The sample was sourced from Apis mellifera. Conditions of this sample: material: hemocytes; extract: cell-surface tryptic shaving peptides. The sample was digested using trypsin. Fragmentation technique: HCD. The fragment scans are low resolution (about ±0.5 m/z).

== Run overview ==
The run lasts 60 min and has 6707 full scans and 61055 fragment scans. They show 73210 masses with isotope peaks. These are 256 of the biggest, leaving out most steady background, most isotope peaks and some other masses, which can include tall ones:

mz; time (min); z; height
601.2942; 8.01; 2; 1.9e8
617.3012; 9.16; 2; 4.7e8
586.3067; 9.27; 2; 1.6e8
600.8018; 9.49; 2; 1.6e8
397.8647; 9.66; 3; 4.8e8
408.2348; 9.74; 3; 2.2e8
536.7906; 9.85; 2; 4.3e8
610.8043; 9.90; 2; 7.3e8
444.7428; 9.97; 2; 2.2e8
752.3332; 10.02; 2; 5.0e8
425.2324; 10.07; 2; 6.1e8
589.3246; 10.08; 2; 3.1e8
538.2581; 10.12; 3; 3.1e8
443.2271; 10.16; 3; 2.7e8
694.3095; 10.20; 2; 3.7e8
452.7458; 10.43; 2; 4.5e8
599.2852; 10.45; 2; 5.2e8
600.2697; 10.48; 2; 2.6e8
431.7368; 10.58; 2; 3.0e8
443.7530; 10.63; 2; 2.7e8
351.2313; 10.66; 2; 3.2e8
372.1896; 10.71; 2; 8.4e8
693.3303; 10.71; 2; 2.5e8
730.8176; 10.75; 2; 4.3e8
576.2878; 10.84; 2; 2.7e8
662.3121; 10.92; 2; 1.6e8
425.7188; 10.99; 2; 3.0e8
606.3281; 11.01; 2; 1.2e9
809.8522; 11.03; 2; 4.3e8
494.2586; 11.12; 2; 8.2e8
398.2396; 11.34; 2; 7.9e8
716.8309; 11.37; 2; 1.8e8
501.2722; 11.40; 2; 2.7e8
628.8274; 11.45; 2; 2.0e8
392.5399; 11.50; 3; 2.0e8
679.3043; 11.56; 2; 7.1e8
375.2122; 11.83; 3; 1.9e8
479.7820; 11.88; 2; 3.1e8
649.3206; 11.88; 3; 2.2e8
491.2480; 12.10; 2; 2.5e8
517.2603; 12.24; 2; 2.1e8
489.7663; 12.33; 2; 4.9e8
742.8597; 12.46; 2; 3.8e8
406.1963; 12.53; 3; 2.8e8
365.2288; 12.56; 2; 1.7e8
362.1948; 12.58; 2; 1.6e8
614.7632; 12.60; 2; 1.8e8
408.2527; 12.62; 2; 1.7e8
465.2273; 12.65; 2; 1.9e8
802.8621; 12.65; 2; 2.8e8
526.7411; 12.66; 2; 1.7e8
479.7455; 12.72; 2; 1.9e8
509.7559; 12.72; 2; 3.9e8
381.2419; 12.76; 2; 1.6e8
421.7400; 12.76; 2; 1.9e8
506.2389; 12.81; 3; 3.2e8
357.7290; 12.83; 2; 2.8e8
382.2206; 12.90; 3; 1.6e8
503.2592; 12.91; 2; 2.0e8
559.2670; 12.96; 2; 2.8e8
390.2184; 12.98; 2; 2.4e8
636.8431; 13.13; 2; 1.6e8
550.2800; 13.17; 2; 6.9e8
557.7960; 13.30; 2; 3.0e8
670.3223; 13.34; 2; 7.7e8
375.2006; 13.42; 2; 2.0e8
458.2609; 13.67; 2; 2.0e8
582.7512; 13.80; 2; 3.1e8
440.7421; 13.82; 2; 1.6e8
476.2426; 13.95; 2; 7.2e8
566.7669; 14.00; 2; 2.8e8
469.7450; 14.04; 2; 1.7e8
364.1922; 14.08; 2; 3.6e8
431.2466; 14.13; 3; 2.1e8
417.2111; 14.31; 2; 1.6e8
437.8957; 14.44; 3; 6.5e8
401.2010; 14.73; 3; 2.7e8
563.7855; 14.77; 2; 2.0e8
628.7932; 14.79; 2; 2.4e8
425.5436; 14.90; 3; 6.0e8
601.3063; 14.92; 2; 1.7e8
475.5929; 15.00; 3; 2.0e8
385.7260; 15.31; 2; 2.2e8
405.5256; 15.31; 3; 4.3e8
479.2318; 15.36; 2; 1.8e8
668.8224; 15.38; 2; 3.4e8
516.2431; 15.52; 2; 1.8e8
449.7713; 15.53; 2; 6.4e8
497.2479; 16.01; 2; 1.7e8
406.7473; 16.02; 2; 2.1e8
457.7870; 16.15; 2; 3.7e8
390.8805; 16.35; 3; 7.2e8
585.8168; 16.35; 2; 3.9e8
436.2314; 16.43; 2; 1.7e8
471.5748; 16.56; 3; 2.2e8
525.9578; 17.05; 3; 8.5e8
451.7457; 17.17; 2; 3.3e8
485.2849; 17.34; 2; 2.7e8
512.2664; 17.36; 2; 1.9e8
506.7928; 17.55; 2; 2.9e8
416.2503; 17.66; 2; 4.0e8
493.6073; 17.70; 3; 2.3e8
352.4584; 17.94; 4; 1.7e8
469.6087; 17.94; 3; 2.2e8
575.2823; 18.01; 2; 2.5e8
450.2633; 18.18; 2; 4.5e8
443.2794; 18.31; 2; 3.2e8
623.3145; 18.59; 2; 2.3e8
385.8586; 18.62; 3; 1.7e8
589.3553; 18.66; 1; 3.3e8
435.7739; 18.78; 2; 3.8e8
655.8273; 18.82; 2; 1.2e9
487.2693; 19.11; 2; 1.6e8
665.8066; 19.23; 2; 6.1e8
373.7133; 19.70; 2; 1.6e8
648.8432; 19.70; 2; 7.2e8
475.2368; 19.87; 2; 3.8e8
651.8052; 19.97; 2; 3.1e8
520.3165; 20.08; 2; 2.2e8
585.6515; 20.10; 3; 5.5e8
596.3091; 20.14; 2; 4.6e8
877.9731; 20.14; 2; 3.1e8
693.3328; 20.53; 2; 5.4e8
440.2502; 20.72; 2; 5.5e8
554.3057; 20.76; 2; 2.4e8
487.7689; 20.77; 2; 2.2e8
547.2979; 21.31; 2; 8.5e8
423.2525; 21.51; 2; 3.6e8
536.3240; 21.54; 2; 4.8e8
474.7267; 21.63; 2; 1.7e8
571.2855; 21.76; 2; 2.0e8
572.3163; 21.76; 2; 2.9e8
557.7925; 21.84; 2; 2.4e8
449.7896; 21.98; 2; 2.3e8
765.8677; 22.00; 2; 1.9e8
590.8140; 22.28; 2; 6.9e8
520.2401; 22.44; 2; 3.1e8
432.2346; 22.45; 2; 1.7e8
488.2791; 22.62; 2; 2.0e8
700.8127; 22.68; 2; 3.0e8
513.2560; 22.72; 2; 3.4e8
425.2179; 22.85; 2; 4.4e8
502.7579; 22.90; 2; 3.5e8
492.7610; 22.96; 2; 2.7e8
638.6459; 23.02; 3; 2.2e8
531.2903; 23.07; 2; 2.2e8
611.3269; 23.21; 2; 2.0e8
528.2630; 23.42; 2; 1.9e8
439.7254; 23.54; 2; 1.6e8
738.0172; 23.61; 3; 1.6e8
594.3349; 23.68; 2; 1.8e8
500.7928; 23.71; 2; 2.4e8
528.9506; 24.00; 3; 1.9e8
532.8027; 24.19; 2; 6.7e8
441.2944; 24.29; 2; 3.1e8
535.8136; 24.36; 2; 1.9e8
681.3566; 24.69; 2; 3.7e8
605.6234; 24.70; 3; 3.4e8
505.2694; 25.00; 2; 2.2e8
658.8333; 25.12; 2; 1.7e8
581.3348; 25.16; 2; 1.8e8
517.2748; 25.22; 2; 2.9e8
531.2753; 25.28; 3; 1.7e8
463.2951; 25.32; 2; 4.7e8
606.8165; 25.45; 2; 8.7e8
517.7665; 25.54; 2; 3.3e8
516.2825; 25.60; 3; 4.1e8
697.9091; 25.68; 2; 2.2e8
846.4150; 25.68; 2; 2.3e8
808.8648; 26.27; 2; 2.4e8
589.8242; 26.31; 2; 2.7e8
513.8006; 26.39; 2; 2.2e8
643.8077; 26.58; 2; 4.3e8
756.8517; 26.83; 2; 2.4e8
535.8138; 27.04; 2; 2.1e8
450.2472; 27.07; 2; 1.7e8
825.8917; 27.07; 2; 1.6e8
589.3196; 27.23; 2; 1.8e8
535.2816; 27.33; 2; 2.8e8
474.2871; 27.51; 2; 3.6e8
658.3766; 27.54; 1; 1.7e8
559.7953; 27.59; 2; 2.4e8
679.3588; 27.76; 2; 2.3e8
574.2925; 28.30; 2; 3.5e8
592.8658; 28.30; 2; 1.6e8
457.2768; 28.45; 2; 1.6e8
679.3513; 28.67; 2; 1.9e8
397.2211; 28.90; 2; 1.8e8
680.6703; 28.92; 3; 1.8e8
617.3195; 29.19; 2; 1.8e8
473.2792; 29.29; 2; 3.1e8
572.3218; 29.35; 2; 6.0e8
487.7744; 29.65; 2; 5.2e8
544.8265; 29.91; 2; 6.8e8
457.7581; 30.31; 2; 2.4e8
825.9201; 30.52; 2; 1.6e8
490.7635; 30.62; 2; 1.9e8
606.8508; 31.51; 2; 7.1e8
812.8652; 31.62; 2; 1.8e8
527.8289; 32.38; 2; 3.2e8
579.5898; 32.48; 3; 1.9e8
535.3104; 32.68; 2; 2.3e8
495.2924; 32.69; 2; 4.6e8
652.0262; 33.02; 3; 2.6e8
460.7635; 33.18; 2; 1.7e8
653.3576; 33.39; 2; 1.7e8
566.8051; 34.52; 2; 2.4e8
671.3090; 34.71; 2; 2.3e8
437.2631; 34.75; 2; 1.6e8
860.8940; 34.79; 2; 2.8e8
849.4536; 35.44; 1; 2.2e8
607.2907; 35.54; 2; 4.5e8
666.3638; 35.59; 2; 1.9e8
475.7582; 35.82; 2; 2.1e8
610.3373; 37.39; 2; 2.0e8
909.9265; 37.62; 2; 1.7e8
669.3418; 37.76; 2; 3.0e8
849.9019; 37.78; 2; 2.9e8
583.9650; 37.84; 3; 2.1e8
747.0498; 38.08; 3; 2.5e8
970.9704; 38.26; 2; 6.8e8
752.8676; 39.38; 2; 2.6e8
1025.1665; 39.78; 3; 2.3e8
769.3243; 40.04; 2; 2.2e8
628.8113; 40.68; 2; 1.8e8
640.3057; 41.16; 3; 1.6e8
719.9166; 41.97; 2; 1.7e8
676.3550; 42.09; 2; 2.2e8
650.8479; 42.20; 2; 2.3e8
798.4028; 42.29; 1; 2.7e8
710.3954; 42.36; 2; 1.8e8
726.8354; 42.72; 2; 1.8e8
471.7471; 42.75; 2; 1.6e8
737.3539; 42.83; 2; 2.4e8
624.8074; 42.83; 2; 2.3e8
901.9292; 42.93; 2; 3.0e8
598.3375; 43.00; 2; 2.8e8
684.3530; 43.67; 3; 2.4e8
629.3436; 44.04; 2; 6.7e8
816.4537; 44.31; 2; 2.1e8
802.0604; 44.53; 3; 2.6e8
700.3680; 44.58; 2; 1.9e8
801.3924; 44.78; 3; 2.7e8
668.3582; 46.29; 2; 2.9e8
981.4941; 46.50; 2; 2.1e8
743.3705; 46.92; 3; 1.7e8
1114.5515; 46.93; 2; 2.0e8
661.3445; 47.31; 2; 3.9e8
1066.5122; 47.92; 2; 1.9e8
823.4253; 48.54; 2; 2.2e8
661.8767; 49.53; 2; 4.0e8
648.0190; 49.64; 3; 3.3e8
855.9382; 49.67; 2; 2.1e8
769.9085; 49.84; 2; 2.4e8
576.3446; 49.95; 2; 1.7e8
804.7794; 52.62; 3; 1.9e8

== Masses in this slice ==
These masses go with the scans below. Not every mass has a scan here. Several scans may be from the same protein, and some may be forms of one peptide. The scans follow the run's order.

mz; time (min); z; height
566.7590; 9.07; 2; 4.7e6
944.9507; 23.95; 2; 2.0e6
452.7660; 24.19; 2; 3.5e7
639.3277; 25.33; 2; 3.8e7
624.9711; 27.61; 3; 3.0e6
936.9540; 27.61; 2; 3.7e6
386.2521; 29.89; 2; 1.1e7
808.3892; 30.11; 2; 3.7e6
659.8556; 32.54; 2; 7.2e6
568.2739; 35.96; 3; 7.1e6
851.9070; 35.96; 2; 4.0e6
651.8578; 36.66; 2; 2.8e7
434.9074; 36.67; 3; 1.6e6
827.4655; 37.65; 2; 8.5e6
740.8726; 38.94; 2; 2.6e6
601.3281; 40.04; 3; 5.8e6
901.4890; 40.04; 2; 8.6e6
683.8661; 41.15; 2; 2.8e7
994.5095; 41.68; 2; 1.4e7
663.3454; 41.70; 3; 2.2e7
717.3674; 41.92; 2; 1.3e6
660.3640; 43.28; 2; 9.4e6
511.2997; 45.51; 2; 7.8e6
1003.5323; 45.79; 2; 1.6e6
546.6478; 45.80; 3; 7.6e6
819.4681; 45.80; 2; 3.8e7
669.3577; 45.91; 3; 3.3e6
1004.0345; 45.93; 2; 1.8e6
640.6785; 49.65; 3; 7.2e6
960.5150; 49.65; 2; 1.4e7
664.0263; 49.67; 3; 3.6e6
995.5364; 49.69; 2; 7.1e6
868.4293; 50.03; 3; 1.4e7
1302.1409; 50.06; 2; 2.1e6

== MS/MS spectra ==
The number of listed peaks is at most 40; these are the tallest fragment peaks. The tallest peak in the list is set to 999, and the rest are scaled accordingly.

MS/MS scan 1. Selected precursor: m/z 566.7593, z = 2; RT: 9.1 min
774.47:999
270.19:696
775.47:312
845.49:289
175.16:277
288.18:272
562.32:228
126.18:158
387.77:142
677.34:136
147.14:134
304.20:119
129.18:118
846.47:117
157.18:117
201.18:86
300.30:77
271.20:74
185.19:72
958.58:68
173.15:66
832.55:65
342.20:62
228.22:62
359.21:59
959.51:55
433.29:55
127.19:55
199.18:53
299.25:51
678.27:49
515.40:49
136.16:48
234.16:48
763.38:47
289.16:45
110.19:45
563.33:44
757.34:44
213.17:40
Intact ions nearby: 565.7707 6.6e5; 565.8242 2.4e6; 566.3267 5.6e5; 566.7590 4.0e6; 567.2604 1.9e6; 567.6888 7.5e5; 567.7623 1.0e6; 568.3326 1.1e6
Top candidate: SSLAPDEEER, probability 99%
Identified fragments: y2 (304.20); y3 (433.29); y4 (562.32); y5 (677.34); y6 (774.47); y6 2+ (387.77); y7 (845.49); b3 (288.18); b4 (359.21); y6-NH3 (757.34); b3-H2O (270.19); b4-NH3 (342.20); a2 (147.14); y1-H2O or b2-H2O (157.18); b2 or y1 (175.16); y4 isotope (563.33); y5 isotope (678.27); y6 isotope (775.47); y7 isotope (846.47)

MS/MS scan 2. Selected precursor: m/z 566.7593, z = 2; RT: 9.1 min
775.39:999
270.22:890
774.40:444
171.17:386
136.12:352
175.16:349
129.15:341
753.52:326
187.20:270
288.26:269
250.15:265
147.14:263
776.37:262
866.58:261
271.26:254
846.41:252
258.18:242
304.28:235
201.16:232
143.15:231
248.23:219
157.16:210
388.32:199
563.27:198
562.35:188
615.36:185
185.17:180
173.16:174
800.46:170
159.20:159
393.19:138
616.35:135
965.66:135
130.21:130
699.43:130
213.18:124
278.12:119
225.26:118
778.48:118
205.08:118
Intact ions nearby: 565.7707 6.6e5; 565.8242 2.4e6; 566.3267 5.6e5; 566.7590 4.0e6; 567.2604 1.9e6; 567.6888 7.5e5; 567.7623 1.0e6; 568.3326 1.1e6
Same precursor as scan 1 and at about the same time. The peaks in common include scan 1's b3, y2, y4 and y6.
Top candidate: SSLAPDEEER, probability 99%
Identified fragments: y2 (304.28); y4 (562.35); y6 (774.40); b3 (288.26); b3-H2O (270.22); a2 (147.14); b2-H2O or y1-H2O (157.16); y1 or b2 (175.16)

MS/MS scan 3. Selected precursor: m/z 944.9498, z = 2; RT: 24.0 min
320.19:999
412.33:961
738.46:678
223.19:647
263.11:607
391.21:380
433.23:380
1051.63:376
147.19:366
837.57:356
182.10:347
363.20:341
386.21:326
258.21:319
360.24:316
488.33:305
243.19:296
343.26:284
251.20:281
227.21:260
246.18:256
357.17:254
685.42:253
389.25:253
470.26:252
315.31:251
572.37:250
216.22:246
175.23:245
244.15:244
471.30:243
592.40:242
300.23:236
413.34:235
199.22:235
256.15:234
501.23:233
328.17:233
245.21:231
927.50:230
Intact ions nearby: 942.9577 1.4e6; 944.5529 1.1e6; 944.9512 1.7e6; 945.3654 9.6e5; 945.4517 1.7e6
Top candidate: DM[Oxidation]GASSTTATIVSYQNVK, probability 99%
Identified fragments: y1 (147.19); y2 (246.18); y3 (360.24); y4 (488.33); y6 (738.46); y7 (837.57); y9 (1051.63); b2 (263.11); b3 (320.19); b4 (391.21); y3-NH3 (343.26); y4-H2O (470.26); a4 (363.20)

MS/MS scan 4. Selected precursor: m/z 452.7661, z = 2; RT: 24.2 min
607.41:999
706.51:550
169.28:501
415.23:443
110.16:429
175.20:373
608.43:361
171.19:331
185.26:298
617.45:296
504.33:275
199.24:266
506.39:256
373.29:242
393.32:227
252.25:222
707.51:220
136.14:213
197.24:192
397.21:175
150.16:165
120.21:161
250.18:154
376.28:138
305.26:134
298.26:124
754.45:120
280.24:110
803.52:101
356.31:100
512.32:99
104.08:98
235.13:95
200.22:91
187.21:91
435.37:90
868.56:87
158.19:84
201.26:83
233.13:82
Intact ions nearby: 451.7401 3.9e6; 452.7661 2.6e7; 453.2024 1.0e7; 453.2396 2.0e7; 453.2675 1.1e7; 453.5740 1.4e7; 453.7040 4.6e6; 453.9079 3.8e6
Top candidate: TPVTIAFR, probability 99%
Identified fragments: y1 (175.20); y3 (393.32); y4 (506.39); y5 (607.41); y6 (706.51); y7 (803.52); b2 (199.24); b3 (298.26); b5 (512.32); y1-NH3 (158.19); y2-NH3 (305.26); y3-NH3 (376.28); b3-H2O (280.24); a2 (171.19); F immonium (120.21); y5 isotope (608.43); y6 isotope (707.51)

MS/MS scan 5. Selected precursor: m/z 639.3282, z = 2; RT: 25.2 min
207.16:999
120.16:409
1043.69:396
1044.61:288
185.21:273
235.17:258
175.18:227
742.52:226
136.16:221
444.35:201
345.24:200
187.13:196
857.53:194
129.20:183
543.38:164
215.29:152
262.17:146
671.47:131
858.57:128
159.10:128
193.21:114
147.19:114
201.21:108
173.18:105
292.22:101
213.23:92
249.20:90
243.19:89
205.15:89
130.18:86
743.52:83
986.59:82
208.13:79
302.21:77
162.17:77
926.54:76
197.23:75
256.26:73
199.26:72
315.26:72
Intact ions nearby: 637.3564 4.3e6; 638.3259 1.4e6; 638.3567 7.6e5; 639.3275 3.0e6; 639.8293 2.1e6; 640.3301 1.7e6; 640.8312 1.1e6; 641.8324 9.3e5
Top candidate: SFGEDAQVVGIR, probability 99%
Identified fragments: y1 (175.18); y3 (345.24); y4 (444.35); y5 (543.38); y6 (671.47); y7 (742.52); y8 (857.53); y9 (986.59); y10 (1043.69); b2 (235.17); b3 (292.22); a2 (207.16); F immonium (120.16); y7 isotope (743.52); y8 isotope (858.57); y10 isotope (1044.61)

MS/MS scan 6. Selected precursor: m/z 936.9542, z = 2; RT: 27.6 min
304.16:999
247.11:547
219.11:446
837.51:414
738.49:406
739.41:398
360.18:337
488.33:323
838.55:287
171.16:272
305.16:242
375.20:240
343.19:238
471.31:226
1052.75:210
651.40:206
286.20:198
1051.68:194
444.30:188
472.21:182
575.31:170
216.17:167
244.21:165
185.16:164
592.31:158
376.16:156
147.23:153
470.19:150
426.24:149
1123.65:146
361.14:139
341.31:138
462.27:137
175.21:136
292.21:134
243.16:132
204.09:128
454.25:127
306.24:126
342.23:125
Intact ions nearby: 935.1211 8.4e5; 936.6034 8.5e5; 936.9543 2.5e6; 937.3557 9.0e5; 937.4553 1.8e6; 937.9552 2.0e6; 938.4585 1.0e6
Compared with scan 3, the neutral mass is about 15.99 Da lighter. The peaks in common include scan 3's y1, y3, y4, y6, y7 and y9. Moved by the same mass: scan 3's b2 to 247.11, b3 to 304.16, b4 to 375.20.
Top candidate: DMGASSTTATIVSYQNVK, probability 99%
Identified fragments: y1 (147.23); y3 (360.18); y4 (488.33); y5 (651.40); y6 (738.49); y7 (837.51); y9 (1051.68); b2 (247.11); b3 (304.16); b4 (375.20); b5 (462.27); y3-NH3 (343.19); y4-NH3 (471.31); b3-H2O (286.20); b5-H2O (444.30); a2 (219.11); y7 isotope (838.55)

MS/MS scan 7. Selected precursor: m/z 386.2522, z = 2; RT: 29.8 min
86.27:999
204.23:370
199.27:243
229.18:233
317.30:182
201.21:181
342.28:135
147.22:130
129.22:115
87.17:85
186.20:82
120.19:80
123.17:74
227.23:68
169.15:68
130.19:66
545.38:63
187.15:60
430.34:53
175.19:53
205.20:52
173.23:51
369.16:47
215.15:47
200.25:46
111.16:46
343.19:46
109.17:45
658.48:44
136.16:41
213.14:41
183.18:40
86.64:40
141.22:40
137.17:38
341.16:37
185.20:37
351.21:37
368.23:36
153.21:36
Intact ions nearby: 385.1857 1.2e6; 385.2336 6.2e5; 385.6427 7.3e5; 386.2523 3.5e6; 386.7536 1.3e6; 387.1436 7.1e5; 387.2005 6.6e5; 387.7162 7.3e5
Top candidate: ILDLLGK, probability 98%
Identified fragments: y1 (147.22); y2 (204.23); y3 (317.30); y4 (430.34); y5 (545.38); y6 (658.48); b2 (227.23); b3 (342.28); y1-H2O (129.22); y2-H2O (186.20); a2 (199.27)

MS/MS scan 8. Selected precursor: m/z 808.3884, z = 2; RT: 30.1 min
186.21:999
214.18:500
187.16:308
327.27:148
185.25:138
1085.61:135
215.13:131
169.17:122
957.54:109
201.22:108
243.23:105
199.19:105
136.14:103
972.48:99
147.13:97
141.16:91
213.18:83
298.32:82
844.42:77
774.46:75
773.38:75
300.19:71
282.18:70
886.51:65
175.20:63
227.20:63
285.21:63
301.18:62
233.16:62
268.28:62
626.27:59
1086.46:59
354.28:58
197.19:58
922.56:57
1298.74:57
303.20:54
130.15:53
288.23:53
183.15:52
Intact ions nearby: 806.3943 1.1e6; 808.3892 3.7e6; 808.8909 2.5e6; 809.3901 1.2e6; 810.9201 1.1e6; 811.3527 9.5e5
Top candidate: NVLSANTDHFAQIEG, probability 60%
Identified fragments: b2 (214.18); b3 (327.27); b12 (1298.74); y3-H2O (300.19); b2-NH3 (197.19); a2 (186.21)

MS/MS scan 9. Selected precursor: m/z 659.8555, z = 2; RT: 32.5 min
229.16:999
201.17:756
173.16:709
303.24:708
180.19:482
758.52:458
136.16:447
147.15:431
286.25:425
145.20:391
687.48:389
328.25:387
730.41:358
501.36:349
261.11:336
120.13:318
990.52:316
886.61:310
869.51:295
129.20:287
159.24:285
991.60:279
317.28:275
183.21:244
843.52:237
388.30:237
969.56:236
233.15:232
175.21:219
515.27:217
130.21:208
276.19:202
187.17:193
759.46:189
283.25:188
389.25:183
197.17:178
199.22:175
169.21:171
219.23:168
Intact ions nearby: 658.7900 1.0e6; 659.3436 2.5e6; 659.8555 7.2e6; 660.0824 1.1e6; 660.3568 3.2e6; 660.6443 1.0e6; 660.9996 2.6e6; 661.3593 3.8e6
Top candidate: TALM[Oxidation]QAADLAGIK, probability 99%
Identified fragments: y1 (147.15); y3 (317.28); y4 (388.30); y5 (501.36); y7 (687.48); y8 (758.52); y9 (886.61); b2 (173.16); b3 (286.25); y1-H2O (129.20); y9-NH3 (869.51); a2 (145.20); y8 isotope (759.46)

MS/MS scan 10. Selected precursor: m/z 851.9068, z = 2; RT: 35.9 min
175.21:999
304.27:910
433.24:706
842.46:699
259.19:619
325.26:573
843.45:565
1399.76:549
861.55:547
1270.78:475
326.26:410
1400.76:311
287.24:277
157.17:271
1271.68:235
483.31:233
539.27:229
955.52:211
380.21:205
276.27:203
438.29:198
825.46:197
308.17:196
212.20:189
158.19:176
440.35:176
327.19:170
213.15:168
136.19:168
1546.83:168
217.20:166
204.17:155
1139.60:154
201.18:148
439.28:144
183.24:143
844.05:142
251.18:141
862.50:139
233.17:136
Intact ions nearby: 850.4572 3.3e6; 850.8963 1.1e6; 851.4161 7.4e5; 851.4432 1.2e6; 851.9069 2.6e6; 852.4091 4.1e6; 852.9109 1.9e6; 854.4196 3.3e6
Top candidate: RFPYYDIISDEER, probability 99%
Identified fragments: y1 (175.21); y3 (433.24); y7 (861.55); y9 (1139.60); y11 (1399.76); y12 (1546.83); b6 (842.46); b7 (955.52); b10 (1270.78); y1-H2O (157.17); b6-NH3 (825.46); a2 (276.27); b2-NH3 or y2-NH3 (287.24); y2 or b2 (304.27); Y immonium (136.19); y7 isotope (862.50); b10 isotope (1271.68); y11 isotope (1400.76)

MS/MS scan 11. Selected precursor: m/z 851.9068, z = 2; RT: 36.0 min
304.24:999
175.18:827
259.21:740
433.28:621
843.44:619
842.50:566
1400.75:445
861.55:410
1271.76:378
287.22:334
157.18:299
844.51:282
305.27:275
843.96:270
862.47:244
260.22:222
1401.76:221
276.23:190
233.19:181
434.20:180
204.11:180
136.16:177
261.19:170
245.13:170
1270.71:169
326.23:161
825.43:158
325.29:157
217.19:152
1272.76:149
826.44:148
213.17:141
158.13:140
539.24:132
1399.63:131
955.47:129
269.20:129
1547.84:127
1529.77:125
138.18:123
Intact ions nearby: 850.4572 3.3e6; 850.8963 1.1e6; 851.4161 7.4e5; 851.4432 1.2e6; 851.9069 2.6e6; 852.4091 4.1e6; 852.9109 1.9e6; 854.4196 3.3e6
The same precursor as scan 10 and at about the same time. Recurring here: scan 10's b6, b7, b10, y1, y3 and y7.
Top candidate: RFPYYDIISDEER, probability 99%
Identified fragments: y1 (175.18); y3 (433.28); y7 (861.55); b6 (842.50); b7 (955.47); b10 (1270.71); y1-H2O (157.18); y12-NH3 (1529.77); b6-NH3 (825.43); a2 (276.23); b2-NH3 or y2-NH3 (287.22); y2 or b2 (304.24); y11 or b11 (1399.63); Y immonium (136.16); y3 isotope (434.20); y7 isotope (862.47)

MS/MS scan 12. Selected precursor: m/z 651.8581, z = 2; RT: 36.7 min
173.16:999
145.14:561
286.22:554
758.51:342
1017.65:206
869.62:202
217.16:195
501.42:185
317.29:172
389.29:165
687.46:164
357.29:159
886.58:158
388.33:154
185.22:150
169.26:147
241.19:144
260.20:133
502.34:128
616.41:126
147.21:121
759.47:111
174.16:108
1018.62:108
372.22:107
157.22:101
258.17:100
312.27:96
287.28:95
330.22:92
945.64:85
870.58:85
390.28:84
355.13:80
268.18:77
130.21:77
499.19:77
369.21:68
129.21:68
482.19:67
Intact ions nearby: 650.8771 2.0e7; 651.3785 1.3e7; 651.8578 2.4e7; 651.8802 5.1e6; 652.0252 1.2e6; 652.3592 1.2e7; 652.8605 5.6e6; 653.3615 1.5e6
Against scan 9, the neutral mass is about 15.99 Da lighter. Recurring here: scan 9's b2, b3, y1, y3, y4, y5, y8 and y9.
Top candidate: TALMQAADLAGIK, probability 99%
Identified fragments: y1 (147.21); y2 (260.20); y3 (317.29); y4 (388.33); y5 (501.42); y8 (758.51); y9 (886.58); y10 (1017.65); b2 (173.16); b3 (286.22); y1-H2O (129.21); y1-NH3 (130.21); y9-NH3 (869.62); b3-H2O (268.18); a2 (145.14); a3 (258.17); a4 (389.29); y6 or b6 (616.41); y7 or b7 (687.46); y8 isotope (759.47); y9-NH3 isotope (870.58); y10 isotope (1018.62)

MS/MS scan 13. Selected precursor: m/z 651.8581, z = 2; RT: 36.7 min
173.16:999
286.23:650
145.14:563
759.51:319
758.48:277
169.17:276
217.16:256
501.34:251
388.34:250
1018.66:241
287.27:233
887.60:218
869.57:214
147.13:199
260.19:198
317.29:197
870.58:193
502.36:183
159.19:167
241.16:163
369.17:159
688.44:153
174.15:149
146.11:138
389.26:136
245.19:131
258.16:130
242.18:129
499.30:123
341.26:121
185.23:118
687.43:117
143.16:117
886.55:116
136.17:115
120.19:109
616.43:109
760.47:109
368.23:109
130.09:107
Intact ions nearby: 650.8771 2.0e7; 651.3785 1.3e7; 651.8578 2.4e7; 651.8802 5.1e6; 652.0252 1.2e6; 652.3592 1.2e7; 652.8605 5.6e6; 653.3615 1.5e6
Same precursor as scan 12 and at about the same time. Recurring here: that scan's b3, y1, y2, y3, y4, y5, y8 and y9.
Top candidate: TALMQAADLAGIK, probability 99%
Identified fragments: y1 (147.13); y2 (260.19); y3 (317.29); y4 (388.34); y5 (501.34); y6 (616.43); y8 (758.48); y9 (886.55); b2 (173.16); b3 (286.23); y1-NH3 (130.09); a2 (145.14); a3 (258.16); y7 or b7 (687.43)

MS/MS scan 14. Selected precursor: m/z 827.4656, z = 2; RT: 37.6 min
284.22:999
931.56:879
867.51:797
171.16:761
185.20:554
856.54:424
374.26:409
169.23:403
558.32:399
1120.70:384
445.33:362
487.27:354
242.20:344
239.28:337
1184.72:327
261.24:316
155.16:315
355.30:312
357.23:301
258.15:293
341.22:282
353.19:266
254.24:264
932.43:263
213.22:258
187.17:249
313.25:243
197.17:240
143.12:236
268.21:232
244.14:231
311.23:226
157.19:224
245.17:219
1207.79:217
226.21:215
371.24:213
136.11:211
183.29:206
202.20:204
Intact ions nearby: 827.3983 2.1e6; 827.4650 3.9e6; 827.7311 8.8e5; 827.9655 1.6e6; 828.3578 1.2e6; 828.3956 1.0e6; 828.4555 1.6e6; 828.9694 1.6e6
Top candidate: VAIVSPGVPM[Oxidation]EIALNK, probability 98%
Identified fragments: y2 (261.24); y3 (374.26); y4 (445.33); y5 (558.32); y8 (931.56); y11 (1184.72); b2 (171.16); b3 (284.22); y2-NH3 (244.14); y3-NH3 (357.23); a2 (143.12); a4 (355.30); y8 isotope (932.43)

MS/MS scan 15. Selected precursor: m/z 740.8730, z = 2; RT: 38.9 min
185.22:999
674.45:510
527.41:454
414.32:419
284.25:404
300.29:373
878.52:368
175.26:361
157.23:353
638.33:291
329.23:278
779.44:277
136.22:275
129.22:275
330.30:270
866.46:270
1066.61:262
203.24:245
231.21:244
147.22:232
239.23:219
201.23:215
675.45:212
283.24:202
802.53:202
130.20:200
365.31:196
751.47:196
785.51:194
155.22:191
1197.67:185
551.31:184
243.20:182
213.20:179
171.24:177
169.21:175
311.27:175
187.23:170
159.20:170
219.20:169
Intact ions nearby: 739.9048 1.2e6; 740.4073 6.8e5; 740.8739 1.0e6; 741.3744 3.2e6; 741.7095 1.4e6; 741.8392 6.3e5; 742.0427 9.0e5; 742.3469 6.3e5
Top candidate: IAVMSIDIGSESMK, probability 99%
Identified fragments: y1 (147.22); y3 (365.31); y6 (638.33); y7 (751.47); y8 (866.46); y10 (1066.61); y11 (1197.67); b2 (185.22); b3 (284.25); y1-H2O (129.22); a2 (157.23)

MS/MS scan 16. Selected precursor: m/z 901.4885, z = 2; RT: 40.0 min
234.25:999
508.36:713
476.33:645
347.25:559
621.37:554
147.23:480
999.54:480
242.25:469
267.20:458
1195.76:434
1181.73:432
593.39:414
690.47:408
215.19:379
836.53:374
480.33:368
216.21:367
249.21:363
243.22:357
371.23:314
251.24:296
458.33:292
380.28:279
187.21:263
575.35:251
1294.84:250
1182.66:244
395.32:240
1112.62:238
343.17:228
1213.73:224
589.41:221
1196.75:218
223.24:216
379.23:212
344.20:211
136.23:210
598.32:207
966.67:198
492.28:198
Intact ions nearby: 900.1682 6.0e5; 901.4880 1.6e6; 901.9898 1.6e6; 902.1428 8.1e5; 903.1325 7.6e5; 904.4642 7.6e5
Top candidate: IQEHLSQYLTIELSK, probability 99%
Identified fragments: y1 (147.23); y2 (234.25); y3 (347.25); y4 (476.33); y5 (589.41); y6 (690.47); y8 (966.67); y10 (1181.73); y11 (1294.84); b2 (242.25); b3 (371.23); b4 (508.36); b5 (621.37); b7 (836.53); b8 (999.54); b9 (1112.62); b10 (1213.73); y4-H2O (458.33); a3 (343.17); a4 (480.33); a5 (593.39); Y immonium (136.23); y10 isotope (1182.66)

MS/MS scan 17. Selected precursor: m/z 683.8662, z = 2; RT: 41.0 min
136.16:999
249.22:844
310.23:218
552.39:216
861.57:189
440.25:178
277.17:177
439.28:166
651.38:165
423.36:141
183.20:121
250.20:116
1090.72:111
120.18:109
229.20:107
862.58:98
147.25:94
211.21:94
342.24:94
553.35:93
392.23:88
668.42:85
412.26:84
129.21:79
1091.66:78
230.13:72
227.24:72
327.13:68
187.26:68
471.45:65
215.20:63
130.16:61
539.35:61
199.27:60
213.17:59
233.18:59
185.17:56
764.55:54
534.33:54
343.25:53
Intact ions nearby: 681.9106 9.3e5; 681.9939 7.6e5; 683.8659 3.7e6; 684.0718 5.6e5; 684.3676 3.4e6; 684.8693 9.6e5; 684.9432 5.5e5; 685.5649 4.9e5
Top candidate: YIDNPIVELYK, probability 99%
Identified fragments: y1 (147.25); y2 (310.23); y3 (423.36); y4 (552.39); y5 (651.38); y6 (764.55); y7 (861.57); y9 (1090.72); b2 (277.17); b3 (392.23); y1-H2O (129.21); y4-H2O (534.33); a2 (249.22); y4 isotope (553.35); y7 isotope (862.58); y9 isotope (1091.66)

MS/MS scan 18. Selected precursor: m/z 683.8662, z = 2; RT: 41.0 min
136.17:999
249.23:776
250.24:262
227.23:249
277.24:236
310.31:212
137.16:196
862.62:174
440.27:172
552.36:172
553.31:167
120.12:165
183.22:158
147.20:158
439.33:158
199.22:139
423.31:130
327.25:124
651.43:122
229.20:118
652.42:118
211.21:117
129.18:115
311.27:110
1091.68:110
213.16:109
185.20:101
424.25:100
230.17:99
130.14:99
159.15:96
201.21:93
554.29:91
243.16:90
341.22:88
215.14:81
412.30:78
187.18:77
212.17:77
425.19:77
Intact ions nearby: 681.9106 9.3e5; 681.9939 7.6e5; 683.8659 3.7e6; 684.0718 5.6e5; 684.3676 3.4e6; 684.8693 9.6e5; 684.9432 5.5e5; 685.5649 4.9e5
The same precursor as scan 17 and at about the same time. The peaks in common include that scan's b2, y1, y2, y3, y4 and y5.
Top candidate: YIDNPIVELYK, probability 99%
Identified fragments: y1 (147.20); y2 (310.31); y3 (423.31); y4 (552.36); y5 (651.43); b2 (277.24); y1-H2O (129.18); a2 (249.23)

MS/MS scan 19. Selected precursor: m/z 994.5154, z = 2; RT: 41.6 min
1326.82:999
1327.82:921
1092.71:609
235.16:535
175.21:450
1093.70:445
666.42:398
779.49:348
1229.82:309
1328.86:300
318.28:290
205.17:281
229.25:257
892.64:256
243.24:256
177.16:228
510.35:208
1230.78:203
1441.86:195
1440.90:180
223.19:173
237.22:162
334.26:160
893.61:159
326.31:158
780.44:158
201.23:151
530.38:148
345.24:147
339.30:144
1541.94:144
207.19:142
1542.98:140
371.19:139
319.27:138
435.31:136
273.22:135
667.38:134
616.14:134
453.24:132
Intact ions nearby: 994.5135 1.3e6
Top candidate: GFIETNPHVTILGVGYDR, probability 99%
Identified fragments: y1 (175.21); y3 (453.24); y4 (510.35); y6 (666.42); y7 (779.49); y8 (892.64); y10 (1092.71); y11 (1229.82); y12 (1326.82); y13 (1440.90); y14 (1541.94); b2 (205.17); b3 (318.28); y2-NH3 (273.22); y3-H2O (435.31); b5-H2O (530.38); a2 (177.16); y6 isotope (667.38); y7 isotope (780.44); y8 isotope (893.61); y10 isotope (1093.70); y11 isotope (1230.78); y12 isotope (1327.82); y13 isotope (1441.86); y14 isotope (1542.98)

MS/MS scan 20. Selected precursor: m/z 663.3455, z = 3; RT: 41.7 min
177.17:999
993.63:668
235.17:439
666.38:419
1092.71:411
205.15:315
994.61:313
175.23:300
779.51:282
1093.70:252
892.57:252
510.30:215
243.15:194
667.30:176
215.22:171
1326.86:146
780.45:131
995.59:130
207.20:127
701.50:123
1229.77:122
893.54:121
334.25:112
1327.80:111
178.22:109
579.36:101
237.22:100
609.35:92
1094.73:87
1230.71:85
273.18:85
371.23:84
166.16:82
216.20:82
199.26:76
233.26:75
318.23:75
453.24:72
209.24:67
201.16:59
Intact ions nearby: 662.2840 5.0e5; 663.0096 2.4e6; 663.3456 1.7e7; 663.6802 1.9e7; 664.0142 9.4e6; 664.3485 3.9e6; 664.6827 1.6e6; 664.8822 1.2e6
Same neutral mass as scan 19, in a different charge state and at about the same time. Recurring here: scan 19's y3, y4, y6, y7, y8, y10, y11 and y12.
Top candidate: GFIETNPHVTILGVGYDR, probability 99%
Identified fragments: y1 (175.23); y3 (453.24); y4 (510.30); y5 (609.35); y6 (666.38); y7 (779.51); y8 (892.57); y9 (993.63); y10 (1092.71); y11 (1229.77); y12 (1326.86); b2 (205.15); b3 (318.23); y2-NH3 (273.18); a2 (177.17); y6 isotope (667.30); y7 isotope (780.45); y8 isotope (893.54); y9 isotope (994.61); y10 isotope (1093.70); y11 isotope (1230.71); y12 isotope (1327.80)

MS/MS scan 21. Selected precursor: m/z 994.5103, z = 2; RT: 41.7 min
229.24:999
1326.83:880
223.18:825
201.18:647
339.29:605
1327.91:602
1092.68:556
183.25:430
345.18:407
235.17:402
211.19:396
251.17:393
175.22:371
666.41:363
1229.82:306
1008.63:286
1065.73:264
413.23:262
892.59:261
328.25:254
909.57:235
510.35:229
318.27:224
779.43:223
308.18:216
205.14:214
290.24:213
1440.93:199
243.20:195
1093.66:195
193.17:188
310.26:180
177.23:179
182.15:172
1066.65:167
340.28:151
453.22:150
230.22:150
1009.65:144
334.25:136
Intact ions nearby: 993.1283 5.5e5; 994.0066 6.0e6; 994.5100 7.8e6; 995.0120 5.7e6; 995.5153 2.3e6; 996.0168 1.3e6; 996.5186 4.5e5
The same neutral mass as scan 20, in a different charge state and at about the same time. The peaks in common include scan 20's y3, y4, y6, y7, y8, y10, y11 and y12.
Top candidate: GFIETNPHVTILGVGYDR, probability 90%
Identified fragments: y1 (175.22); y3 (453.22); y4 (510.35); y6 (666.41); y7 (779.43); y8 (892.59); y10 (1092.68); y11 (1229.82); y12 (1326.83); y13 (1440.93); b2 (205.14); b3 (318.27); a2 (177.23); y2 or a3 (290.24); y10 isotope (1093.66); y12 isotope (1327.91)

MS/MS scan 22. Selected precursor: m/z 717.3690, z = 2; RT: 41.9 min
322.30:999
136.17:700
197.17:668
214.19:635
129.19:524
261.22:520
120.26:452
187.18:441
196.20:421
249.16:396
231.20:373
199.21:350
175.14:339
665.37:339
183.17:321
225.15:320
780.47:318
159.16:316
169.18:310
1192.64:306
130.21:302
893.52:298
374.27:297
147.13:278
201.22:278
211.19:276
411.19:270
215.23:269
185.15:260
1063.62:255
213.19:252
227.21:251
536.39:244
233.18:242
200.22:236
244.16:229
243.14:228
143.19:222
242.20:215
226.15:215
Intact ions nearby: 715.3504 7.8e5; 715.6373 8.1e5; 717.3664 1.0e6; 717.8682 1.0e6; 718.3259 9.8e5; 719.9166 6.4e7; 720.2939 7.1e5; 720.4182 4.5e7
Top candidate: QIEGLIDEVDFR, probability 99%
Identified fragments: y1 (175.14); y2 (322.30); y4 (536.39); y5 (665.37); y6 (780.47); y7 (893.52); y9 (1063.62); y10 (1192.64); b2 (242.20); b2-NH3 (225.15); b4-NH3 (411.19); a2 (214.19); F immonium (120.26)

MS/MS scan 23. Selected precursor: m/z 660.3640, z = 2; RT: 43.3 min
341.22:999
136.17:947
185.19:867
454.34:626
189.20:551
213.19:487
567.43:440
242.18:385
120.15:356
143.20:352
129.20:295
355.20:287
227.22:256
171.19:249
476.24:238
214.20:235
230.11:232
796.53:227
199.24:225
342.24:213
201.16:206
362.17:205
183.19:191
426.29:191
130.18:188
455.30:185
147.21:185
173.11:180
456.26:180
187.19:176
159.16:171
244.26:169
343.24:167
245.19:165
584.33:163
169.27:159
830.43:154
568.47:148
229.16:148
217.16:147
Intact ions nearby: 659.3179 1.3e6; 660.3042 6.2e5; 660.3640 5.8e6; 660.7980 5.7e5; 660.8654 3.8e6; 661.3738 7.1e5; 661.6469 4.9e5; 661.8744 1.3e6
Top candidate: VLQLINDYTAVA, probability 99%
Identified fragments: y2 (189.20); b2 (213.19); b3 (341.22); b4 (454.34); b5 (567.43); b7 (796.53); y2-H2O (171.19); y3-H2O (242.18); a2 (185.19); a4 (426.29); Y immonium (136.17); b4 isotope (455.30); b5 isotope (568.47)

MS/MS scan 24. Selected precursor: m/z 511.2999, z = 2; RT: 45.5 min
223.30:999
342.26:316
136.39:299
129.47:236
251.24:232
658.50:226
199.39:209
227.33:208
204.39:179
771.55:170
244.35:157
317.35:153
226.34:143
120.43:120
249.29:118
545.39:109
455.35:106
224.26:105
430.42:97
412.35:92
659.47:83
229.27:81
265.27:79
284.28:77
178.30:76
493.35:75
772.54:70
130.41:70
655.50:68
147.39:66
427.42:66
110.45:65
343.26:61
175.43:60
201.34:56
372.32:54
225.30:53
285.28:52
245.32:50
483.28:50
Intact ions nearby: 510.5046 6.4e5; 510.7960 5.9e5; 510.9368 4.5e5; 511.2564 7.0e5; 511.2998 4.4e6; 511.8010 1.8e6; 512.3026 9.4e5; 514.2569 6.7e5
Compared with scan 7, this peptide measures about 250.10 Da heavier. Shared peaks include scan 7's y1, y2, y3, y4, y5 and y6.
Top candidate: SYILDLLGK, probability 99%
Identified fragments: y1 (147.39); y2 (204.39); y3 (317.35); y4 (430.42); y5 (545.39); y6 (658.50); y7 (771.55); b2 (251.24); y4-H2O (412.35); a2 (223.30); y6 isotope (659.47); y7 isotope (772.54)

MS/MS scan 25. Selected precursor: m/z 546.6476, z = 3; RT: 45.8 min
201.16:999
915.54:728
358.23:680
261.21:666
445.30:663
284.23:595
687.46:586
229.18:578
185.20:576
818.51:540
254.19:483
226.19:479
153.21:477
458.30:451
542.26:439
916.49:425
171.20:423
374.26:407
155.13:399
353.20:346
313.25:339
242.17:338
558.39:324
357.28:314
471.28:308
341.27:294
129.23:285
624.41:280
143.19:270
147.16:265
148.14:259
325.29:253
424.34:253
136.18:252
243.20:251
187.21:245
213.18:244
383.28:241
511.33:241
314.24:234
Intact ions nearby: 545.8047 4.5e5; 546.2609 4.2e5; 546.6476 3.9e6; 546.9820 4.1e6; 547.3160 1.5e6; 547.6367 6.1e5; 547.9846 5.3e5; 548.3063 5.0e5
Relative to scan 14, the neutral mass is about 16.00 Da lighter. The peaks in common include scan 14's b2, b3, y2, y3, y4 and y5. Shifted by that mass: scan 14's y8 to 915.54.
Top candidate: VAIVSPGVPMEIALNK, probability 99%
Identified fragments: y1 (147.16); y2 (261.21); y3 (374.26); y4 (445.30); y5 (558.39); y6 (687.46); y7 (818.51); y8 (915.54); y8 2+ (458.30); b2 (171.20); b3 (284.23); b4 (383.28); b7 (624.41); y1-H2O (129.23); a2 (143.19); y8 isotope (916.49)

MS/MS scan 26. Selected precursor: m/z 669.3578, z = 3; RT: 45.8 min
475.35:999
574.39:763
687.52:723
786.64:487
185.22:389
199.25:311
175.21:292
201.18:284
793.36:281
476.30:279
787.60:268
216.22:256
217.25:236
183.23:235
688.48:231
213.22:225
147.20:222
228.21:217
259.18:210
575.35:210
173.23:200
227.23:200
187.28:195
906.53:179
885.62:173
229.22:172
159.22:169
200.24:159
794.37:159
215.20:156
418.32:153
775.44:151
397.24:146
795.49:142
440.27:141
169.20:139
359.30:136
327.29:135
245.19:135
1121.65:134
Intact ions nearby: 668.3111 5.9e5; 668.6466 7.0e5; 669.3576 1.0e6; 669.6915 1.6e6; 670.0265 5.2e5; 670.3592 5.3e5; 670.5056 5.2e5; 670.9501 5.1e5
Top candidate: TSGLTM[Oxidation]DAISQVVLVGAATR, probability 99%
Identified fragments: y1 (175.21); y4 (418.32); y5 (475.35); y6 (574.39); y7 (687.52); y8 (786.64); y9 (885.62); b4 (359.30); b8 (793.36); b8 2+ (397.24); b9 (906.53); b11 (1121.65); y2-NH3 (259.18); b3-H2O (228.21); b8-H2O (775.44); y5 isotope (476.30); y6 isotope (575.35); y7 isotope (688.48); y8 isotope (787.60); b8 isotope (794.37)

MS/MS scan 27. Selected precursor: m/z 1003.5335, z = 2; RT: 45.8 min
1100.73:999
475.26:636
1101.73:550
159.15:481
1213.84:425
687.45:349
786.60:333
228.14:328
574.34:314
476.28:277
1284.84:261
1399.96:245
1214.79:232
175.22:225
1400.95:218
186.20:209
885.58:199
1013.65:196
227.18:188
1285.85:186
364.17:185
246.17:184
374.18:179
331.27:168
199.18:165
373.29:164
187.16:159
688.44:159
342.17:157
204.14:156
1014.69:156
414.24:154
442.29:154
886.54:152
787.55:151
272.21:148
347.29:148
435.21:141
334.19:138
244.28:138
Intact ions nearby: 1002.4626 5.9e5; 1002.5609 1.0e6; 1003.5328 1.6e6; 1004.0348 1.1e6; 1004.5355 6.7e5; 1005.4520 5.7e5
Same neutral mass as scan 26, at another charge and at about the same time. Recurring here: that scan's y1, y5, y6, y7, y8 and y9.
Top candidate: TSGLTM[Oxidation]DAISQVVLVGAATR, probability 99%
Identified fragments: y1 (175.22); y3 (347.29); y5 (475.26); y6 (574.34); y7 (687.45); y8 (786.60); y9 (885.58); y10 (1013.65); y11 (1100.73); y12 (1213.84); y13 (1284.84); y14 (1399.96); b3 (246.17); b3-H2O (228.14); b5-H2O (442.29); a4 (331.27); y5 isotope (476.28); y7 isotope (688.44); y8 isotope (787.55); y10 isotope (1014.69); y11 isotope (1101.73); y12 isotope (1214.79); y13 isotope (1285.85); y14 isotope (1400.95)

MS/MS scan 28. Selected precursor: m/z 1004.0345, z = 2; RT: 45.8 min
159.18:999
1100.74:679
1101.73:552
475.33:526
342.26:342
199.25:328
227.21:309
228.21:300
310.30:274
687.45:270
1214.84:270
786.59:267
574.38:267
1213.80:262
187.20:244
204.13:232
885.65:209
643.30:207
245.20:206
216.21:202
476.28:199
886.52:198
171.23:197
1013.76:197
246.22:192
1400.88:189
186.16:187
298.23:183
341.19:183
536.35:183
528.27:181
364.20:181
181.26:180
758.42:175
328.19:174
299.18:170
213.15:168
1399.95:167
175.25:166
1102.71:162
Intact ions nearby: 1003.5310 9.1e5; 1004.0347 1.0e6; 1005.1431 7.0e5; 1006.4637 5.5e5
Top candidate: TSGLTM[Oxidation]DAISQVVLVGAATR via the M+1 peak, probability 99%
Identified fragments: y1 (175.25); y5 (475.33); y6 (574.38); y7 (687.45); y8 (786.59); y9 (885.65); y10 (1013.76); y11 (1100.74); y12 (1213.80); y13 2+ (643.30); y14 (1399.95); b3 (246.22); b2-H2O (171.23); b4-H2O (341.19); y5 isotope (476.28); y11 isotope (1101.73)

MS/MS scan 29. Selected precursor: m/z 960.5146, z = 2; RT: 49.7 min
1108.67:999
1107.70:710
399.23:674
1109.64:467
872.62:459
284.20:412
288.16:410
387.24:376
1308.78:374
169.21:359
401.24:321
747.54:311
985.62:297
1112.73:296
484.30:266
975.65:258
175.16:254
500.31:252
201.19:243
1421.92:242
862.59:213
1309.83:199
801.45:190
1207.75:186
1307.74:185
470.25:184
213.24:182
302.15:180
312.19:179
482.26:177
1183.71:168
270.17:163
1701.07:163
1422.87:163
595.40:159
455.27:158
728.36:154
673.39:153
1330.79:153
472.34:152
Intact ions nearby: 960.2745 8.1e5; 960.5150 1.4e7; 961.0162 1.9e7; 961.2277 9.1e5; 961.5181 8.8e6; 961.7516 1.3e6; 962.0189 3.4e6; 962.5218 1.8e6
Top candidate: ISEAVITVPGFFNQIER, probability 90%
Identified fragments: y1 (175.16); y9 (1107.70); y11 (1307.74); b2 (201.19); b4 (401.24); b5 (500.31); b3-H2O (312.19); b5-H2O (482.26); b6-H2O (595.40); a3 (302.15); a5 (472.34)

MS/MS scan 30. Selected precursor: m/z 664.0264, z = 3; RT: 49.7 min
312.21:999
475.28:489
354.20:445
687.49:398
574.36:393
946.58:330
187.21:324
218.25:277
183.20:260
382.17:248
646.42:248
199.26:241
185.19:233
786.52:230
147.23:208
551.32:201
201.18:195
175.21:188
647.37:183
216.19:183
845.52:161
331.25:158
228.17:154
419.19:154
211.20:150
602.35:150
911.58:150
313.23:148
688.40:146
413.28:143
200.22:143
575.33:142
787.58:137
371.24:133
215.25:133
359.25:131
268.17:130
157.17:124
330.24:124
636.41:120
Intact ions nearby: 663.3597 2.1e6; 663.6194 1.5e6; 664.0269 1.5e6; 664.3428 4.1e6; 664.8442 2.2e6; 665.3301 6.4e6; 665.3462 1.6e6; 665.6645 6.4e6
Relative to scan 26, this peptide measures about 15.99 Da lighter. The peaks in common include that scan's b4, y1, y5, y6, y7 and y8.
Top candidate: TSGLTMDAISQVVLVGAATR, probability 90%
Identified fragments: y1 (175.21); y5 (475.28); y6 (574.36); y7 (687.49); y8 (786.52); y11 2+ (551.32); b4 (359.25); y1-H2O (157.17); y3-NH3 (330.24); b3-H2O (228.17); a4 (331.25); y6 isotope (575.33); y7 isotope (688.40); y8 isotope (787.58)

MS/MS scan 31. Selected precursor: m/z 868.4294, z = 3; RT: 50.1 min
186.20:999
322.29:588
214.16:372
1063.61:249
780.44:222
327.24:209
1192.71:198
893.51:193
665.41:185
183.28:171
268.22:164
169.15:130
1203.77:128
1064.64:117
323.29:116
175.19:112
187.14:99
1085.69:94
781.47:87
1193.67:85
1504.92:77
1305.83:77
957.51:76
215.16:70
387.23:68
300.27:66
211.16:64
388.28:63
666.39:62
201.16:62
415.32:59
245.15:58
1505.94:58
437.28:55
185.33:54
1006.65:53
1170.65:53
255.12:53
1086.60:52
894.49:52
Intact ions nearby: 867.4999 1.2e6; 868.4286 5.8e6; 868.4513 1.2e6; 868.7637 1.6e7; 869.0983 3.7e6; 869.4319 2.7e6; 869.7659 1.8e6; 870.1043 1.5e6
Relative to scan 22, this peptide measures about 1169.54 Da heavier. Shared peaks include that scan's y1, y2, y5, y6, y7, y9 and y10.
Top candidate: NVLSANTDHFAQIEGLIDEVDFR, probability 99%
Identified fragments: y1 (175.19); y2 (322.29); y3 (437.28); y5 (665.41); y6 (780.44); y7 (893.51); y8 (1006.65); y9 (1063.61); y10 (1192.71); y11 (1305.83); y13 (1504.92); b2 (214.16); b3 (327.24); b6 2+ (300.27); b11 (1170.65); a2 (186.20); y5 isotope (666.39); y6 isotope (781.47); y7 isotope (894.49); y9 isotope (1064.64); y10 isotope (1193.67); y13 isotope (1505.94)

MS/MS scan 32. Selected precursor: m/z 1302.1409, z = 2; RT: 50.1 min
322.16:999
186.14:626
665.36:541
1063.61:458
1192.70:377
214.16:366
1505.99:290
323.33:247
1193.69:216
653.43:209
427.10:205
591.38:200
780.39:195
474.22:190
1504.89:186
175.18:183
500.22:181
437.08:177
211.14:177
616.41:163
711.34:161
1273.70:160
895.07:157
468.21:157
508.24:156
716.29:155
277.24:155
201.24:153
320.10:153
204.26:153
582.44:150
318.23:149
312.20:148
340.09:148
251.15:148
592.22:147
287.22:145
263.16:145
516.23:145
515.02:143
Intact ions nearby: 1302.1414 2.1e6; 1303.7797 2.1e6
The same neutral mass as scan 31, at another charge and at about the same time. The peaks in common include that scan's b2, y1, y2, y5, y6, y9, y10 and y13.
Top candidate: NVLSANTDHFAQIEGLIDEVDFR, probability 99%
Identified fragments: y1 (175.18); y2 (322.16); y5 (665.36); y6 (780.39); y9 (1063.61); y10 (1192.70); y11 2+ (653.43); y13 (1504.89); y15 2+ (895.07); b2 (214.16); b5-NH3 (468.21); b6-NH3 (582.44); a2 (186.14); y10 isotope (1193.69)

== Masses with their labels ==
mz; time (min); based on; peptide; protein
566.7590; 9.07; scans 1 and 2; SSLAPDEEER; a variant or close relative of Hypoxia up-regulated protein 1 (A0A7M7R7W3)
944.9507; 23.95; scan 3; DM[Oxidation]GASSTTATIVSYQNVK; Hypoxia up-regulated protein 1 (A0A7M7R7W3)
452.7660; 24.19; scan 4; TPVTIAFR; Hypoxia up-regulated protein 1 (A0A7M7R7W3)
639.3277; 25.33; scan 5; SFGEDAQVVGIR; Hypoxia up-regulated protein 1 (A0A7M7R7W3)
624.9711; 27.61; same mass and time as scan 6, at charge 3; DMGASSTTATIVSYQNVK; Hypoxia up-regulated protein 1 (A0A7M7R7W3)
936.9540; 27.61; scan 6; DMGASSTTATIVSYQNVK; Hypoxia up-regulated protein 1 (A0A7M7R7W3)
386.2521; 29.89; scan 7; ILDLLGK; Hypoxia up-regulated protein 1 (A0A7M7R7W3)
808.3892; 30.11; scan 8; NVLSANTDHFAQIEG (uncertain); Hypoxia up-regulated protein 1 (A0A7M7R7W3), if the peptide is right
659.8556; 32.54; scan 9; TALM[Oxidation]QAADLAGIK; Hypoxia up-regulated protein 1 (A0A7M7R7W3)
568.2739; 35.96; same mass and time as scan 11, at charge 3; RFPYYDIISDEER; Hypoxia up-regulated protein 1 (A0A7M7R7W3)
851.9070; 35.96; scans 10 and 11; RFPYYDIISDEER; Hypoxia up-regulated protein 1 (A0A7M7R7W3)
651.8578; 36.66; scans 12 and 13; TALMQAADLAGIK; Hypoxia up-regulated protein 1 (A0A7M7R7W3)
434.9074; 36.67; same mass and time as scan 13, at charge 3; TALMQAADLAGIK; Hypoxia up-regulated protein 1 (A0A7M7R7W3)
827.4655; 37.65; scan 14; VAIVSPGVPM[Oxidation]EIALNK; Hypoxia up-regulated protein 1 (A0A7M7R7W3)
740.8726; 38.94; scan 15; IAVMSIDIGSESMK; Hypoxia up-regulated protein 1 (A0A7M7R7W3)
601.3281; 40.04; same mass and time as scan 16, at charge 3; IQEHLSQYLTIELSK; Hypoxia up-regulated protein 1 (A0A7M7R7W3)
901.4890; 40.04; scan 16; IQEHLSQYLTIELSK; Hypoxia up-regulated protein 1 (A0A7M7R7W3)
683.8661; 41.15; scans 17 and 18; YIDNPIVELYK; Hypoxia up-regulated protein 1 (A0A7M7R7W3)
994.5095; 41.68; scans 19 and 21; GFIETNPHVTILGVGYDR; Hypoxia up-regulated protein 1 (A0A7M7R7W3)
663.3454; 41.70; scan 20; GFIETNPHVTILGVGYDR; Hypoxia up-regulated protein 1 (A0A7M7R7W3)
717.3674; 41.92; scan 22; QIEGLIDEVDFR; Hypoxia up-regulated protein 1 (A0A7M7R7W3)
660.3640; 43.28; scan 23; VLQLINDYTAVA; Hypoxia up-regulated protein 1 (A0A7M7R7W3)
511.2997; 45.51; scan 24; SYILDLLGK; Hypoxia up-regulated protein 1 (A0A7M7R7W3)
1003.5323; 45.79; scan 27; TSGLTM[Oxidation]DAISQVVLVGAATR; Hypoxia up-regulated protein 1 (A0A7M7R7W3)
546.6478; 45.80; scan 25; VAIVSPGVPMEIALNK; Hypoxia up-regulated protein 1 (A0A7M7R7W3)
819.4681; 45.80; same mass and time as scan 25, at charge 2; VAIVSPGVPMEIALNK; Hypoxia up-regulated protein 1 (A0A7M7R7W3)
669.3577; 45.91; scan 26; TSGLTM[Oxidation]DAISQVVLVGAATR; Hypoxia up-regulated protein 1 (A0A7M7R7W3)
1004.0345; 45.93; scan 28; TSGLTM[Oxidation]DAISQVVLVGAATR via the M+1 peak; Hypoxia up-regulated protein 1 (A0A7M7R7W3)
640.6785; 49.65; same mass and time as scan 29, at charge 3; ISEAVITVPGFFNQIER; Hypoxia up-regulated protein 1 (A0A7M7R7W3)
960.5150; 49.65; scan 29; ISEAVITVPGFFNQIER; Hypoxia up-regulated protein 1 (A0A7M7R7W3)
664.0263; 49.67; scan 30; TSGLTMDAISQVVLVGAATR; Hypoxia up-regulated protein 1 (A0A7M7R7W3)
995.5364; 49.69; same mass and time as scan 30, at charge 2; TSGLTMDAISQVVLVGAATR; Hypoxia up-regulated protein 1 (A0A7M7R7W3)
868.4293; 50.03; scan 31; NVLSANTDHFAQIEGLIDEVDFR; Hypoxia up-regulated protein 1 (A0A7M7R7W3)
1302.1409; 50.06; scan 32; NVLSANTDHFAQIEGLIDEVDFR; Hypoxia up-regulated protein 1 (A0A7M7R7W3)

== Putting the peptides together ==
- Scans 1, 2, 3, 4, 5, 6, 7, 9, 10, 11, 12, 13, 14, 15, 16, 17, 18, 19, 20, 21, 22, 23, 24, 25, 26, 27, 28, 29, 30, 31 and 32: 18 peptides of Hypoxia up-regulated protein 1 (LOC551763, A0A7M7R7W3) or of its close relatives. Scan 8 may belong here too.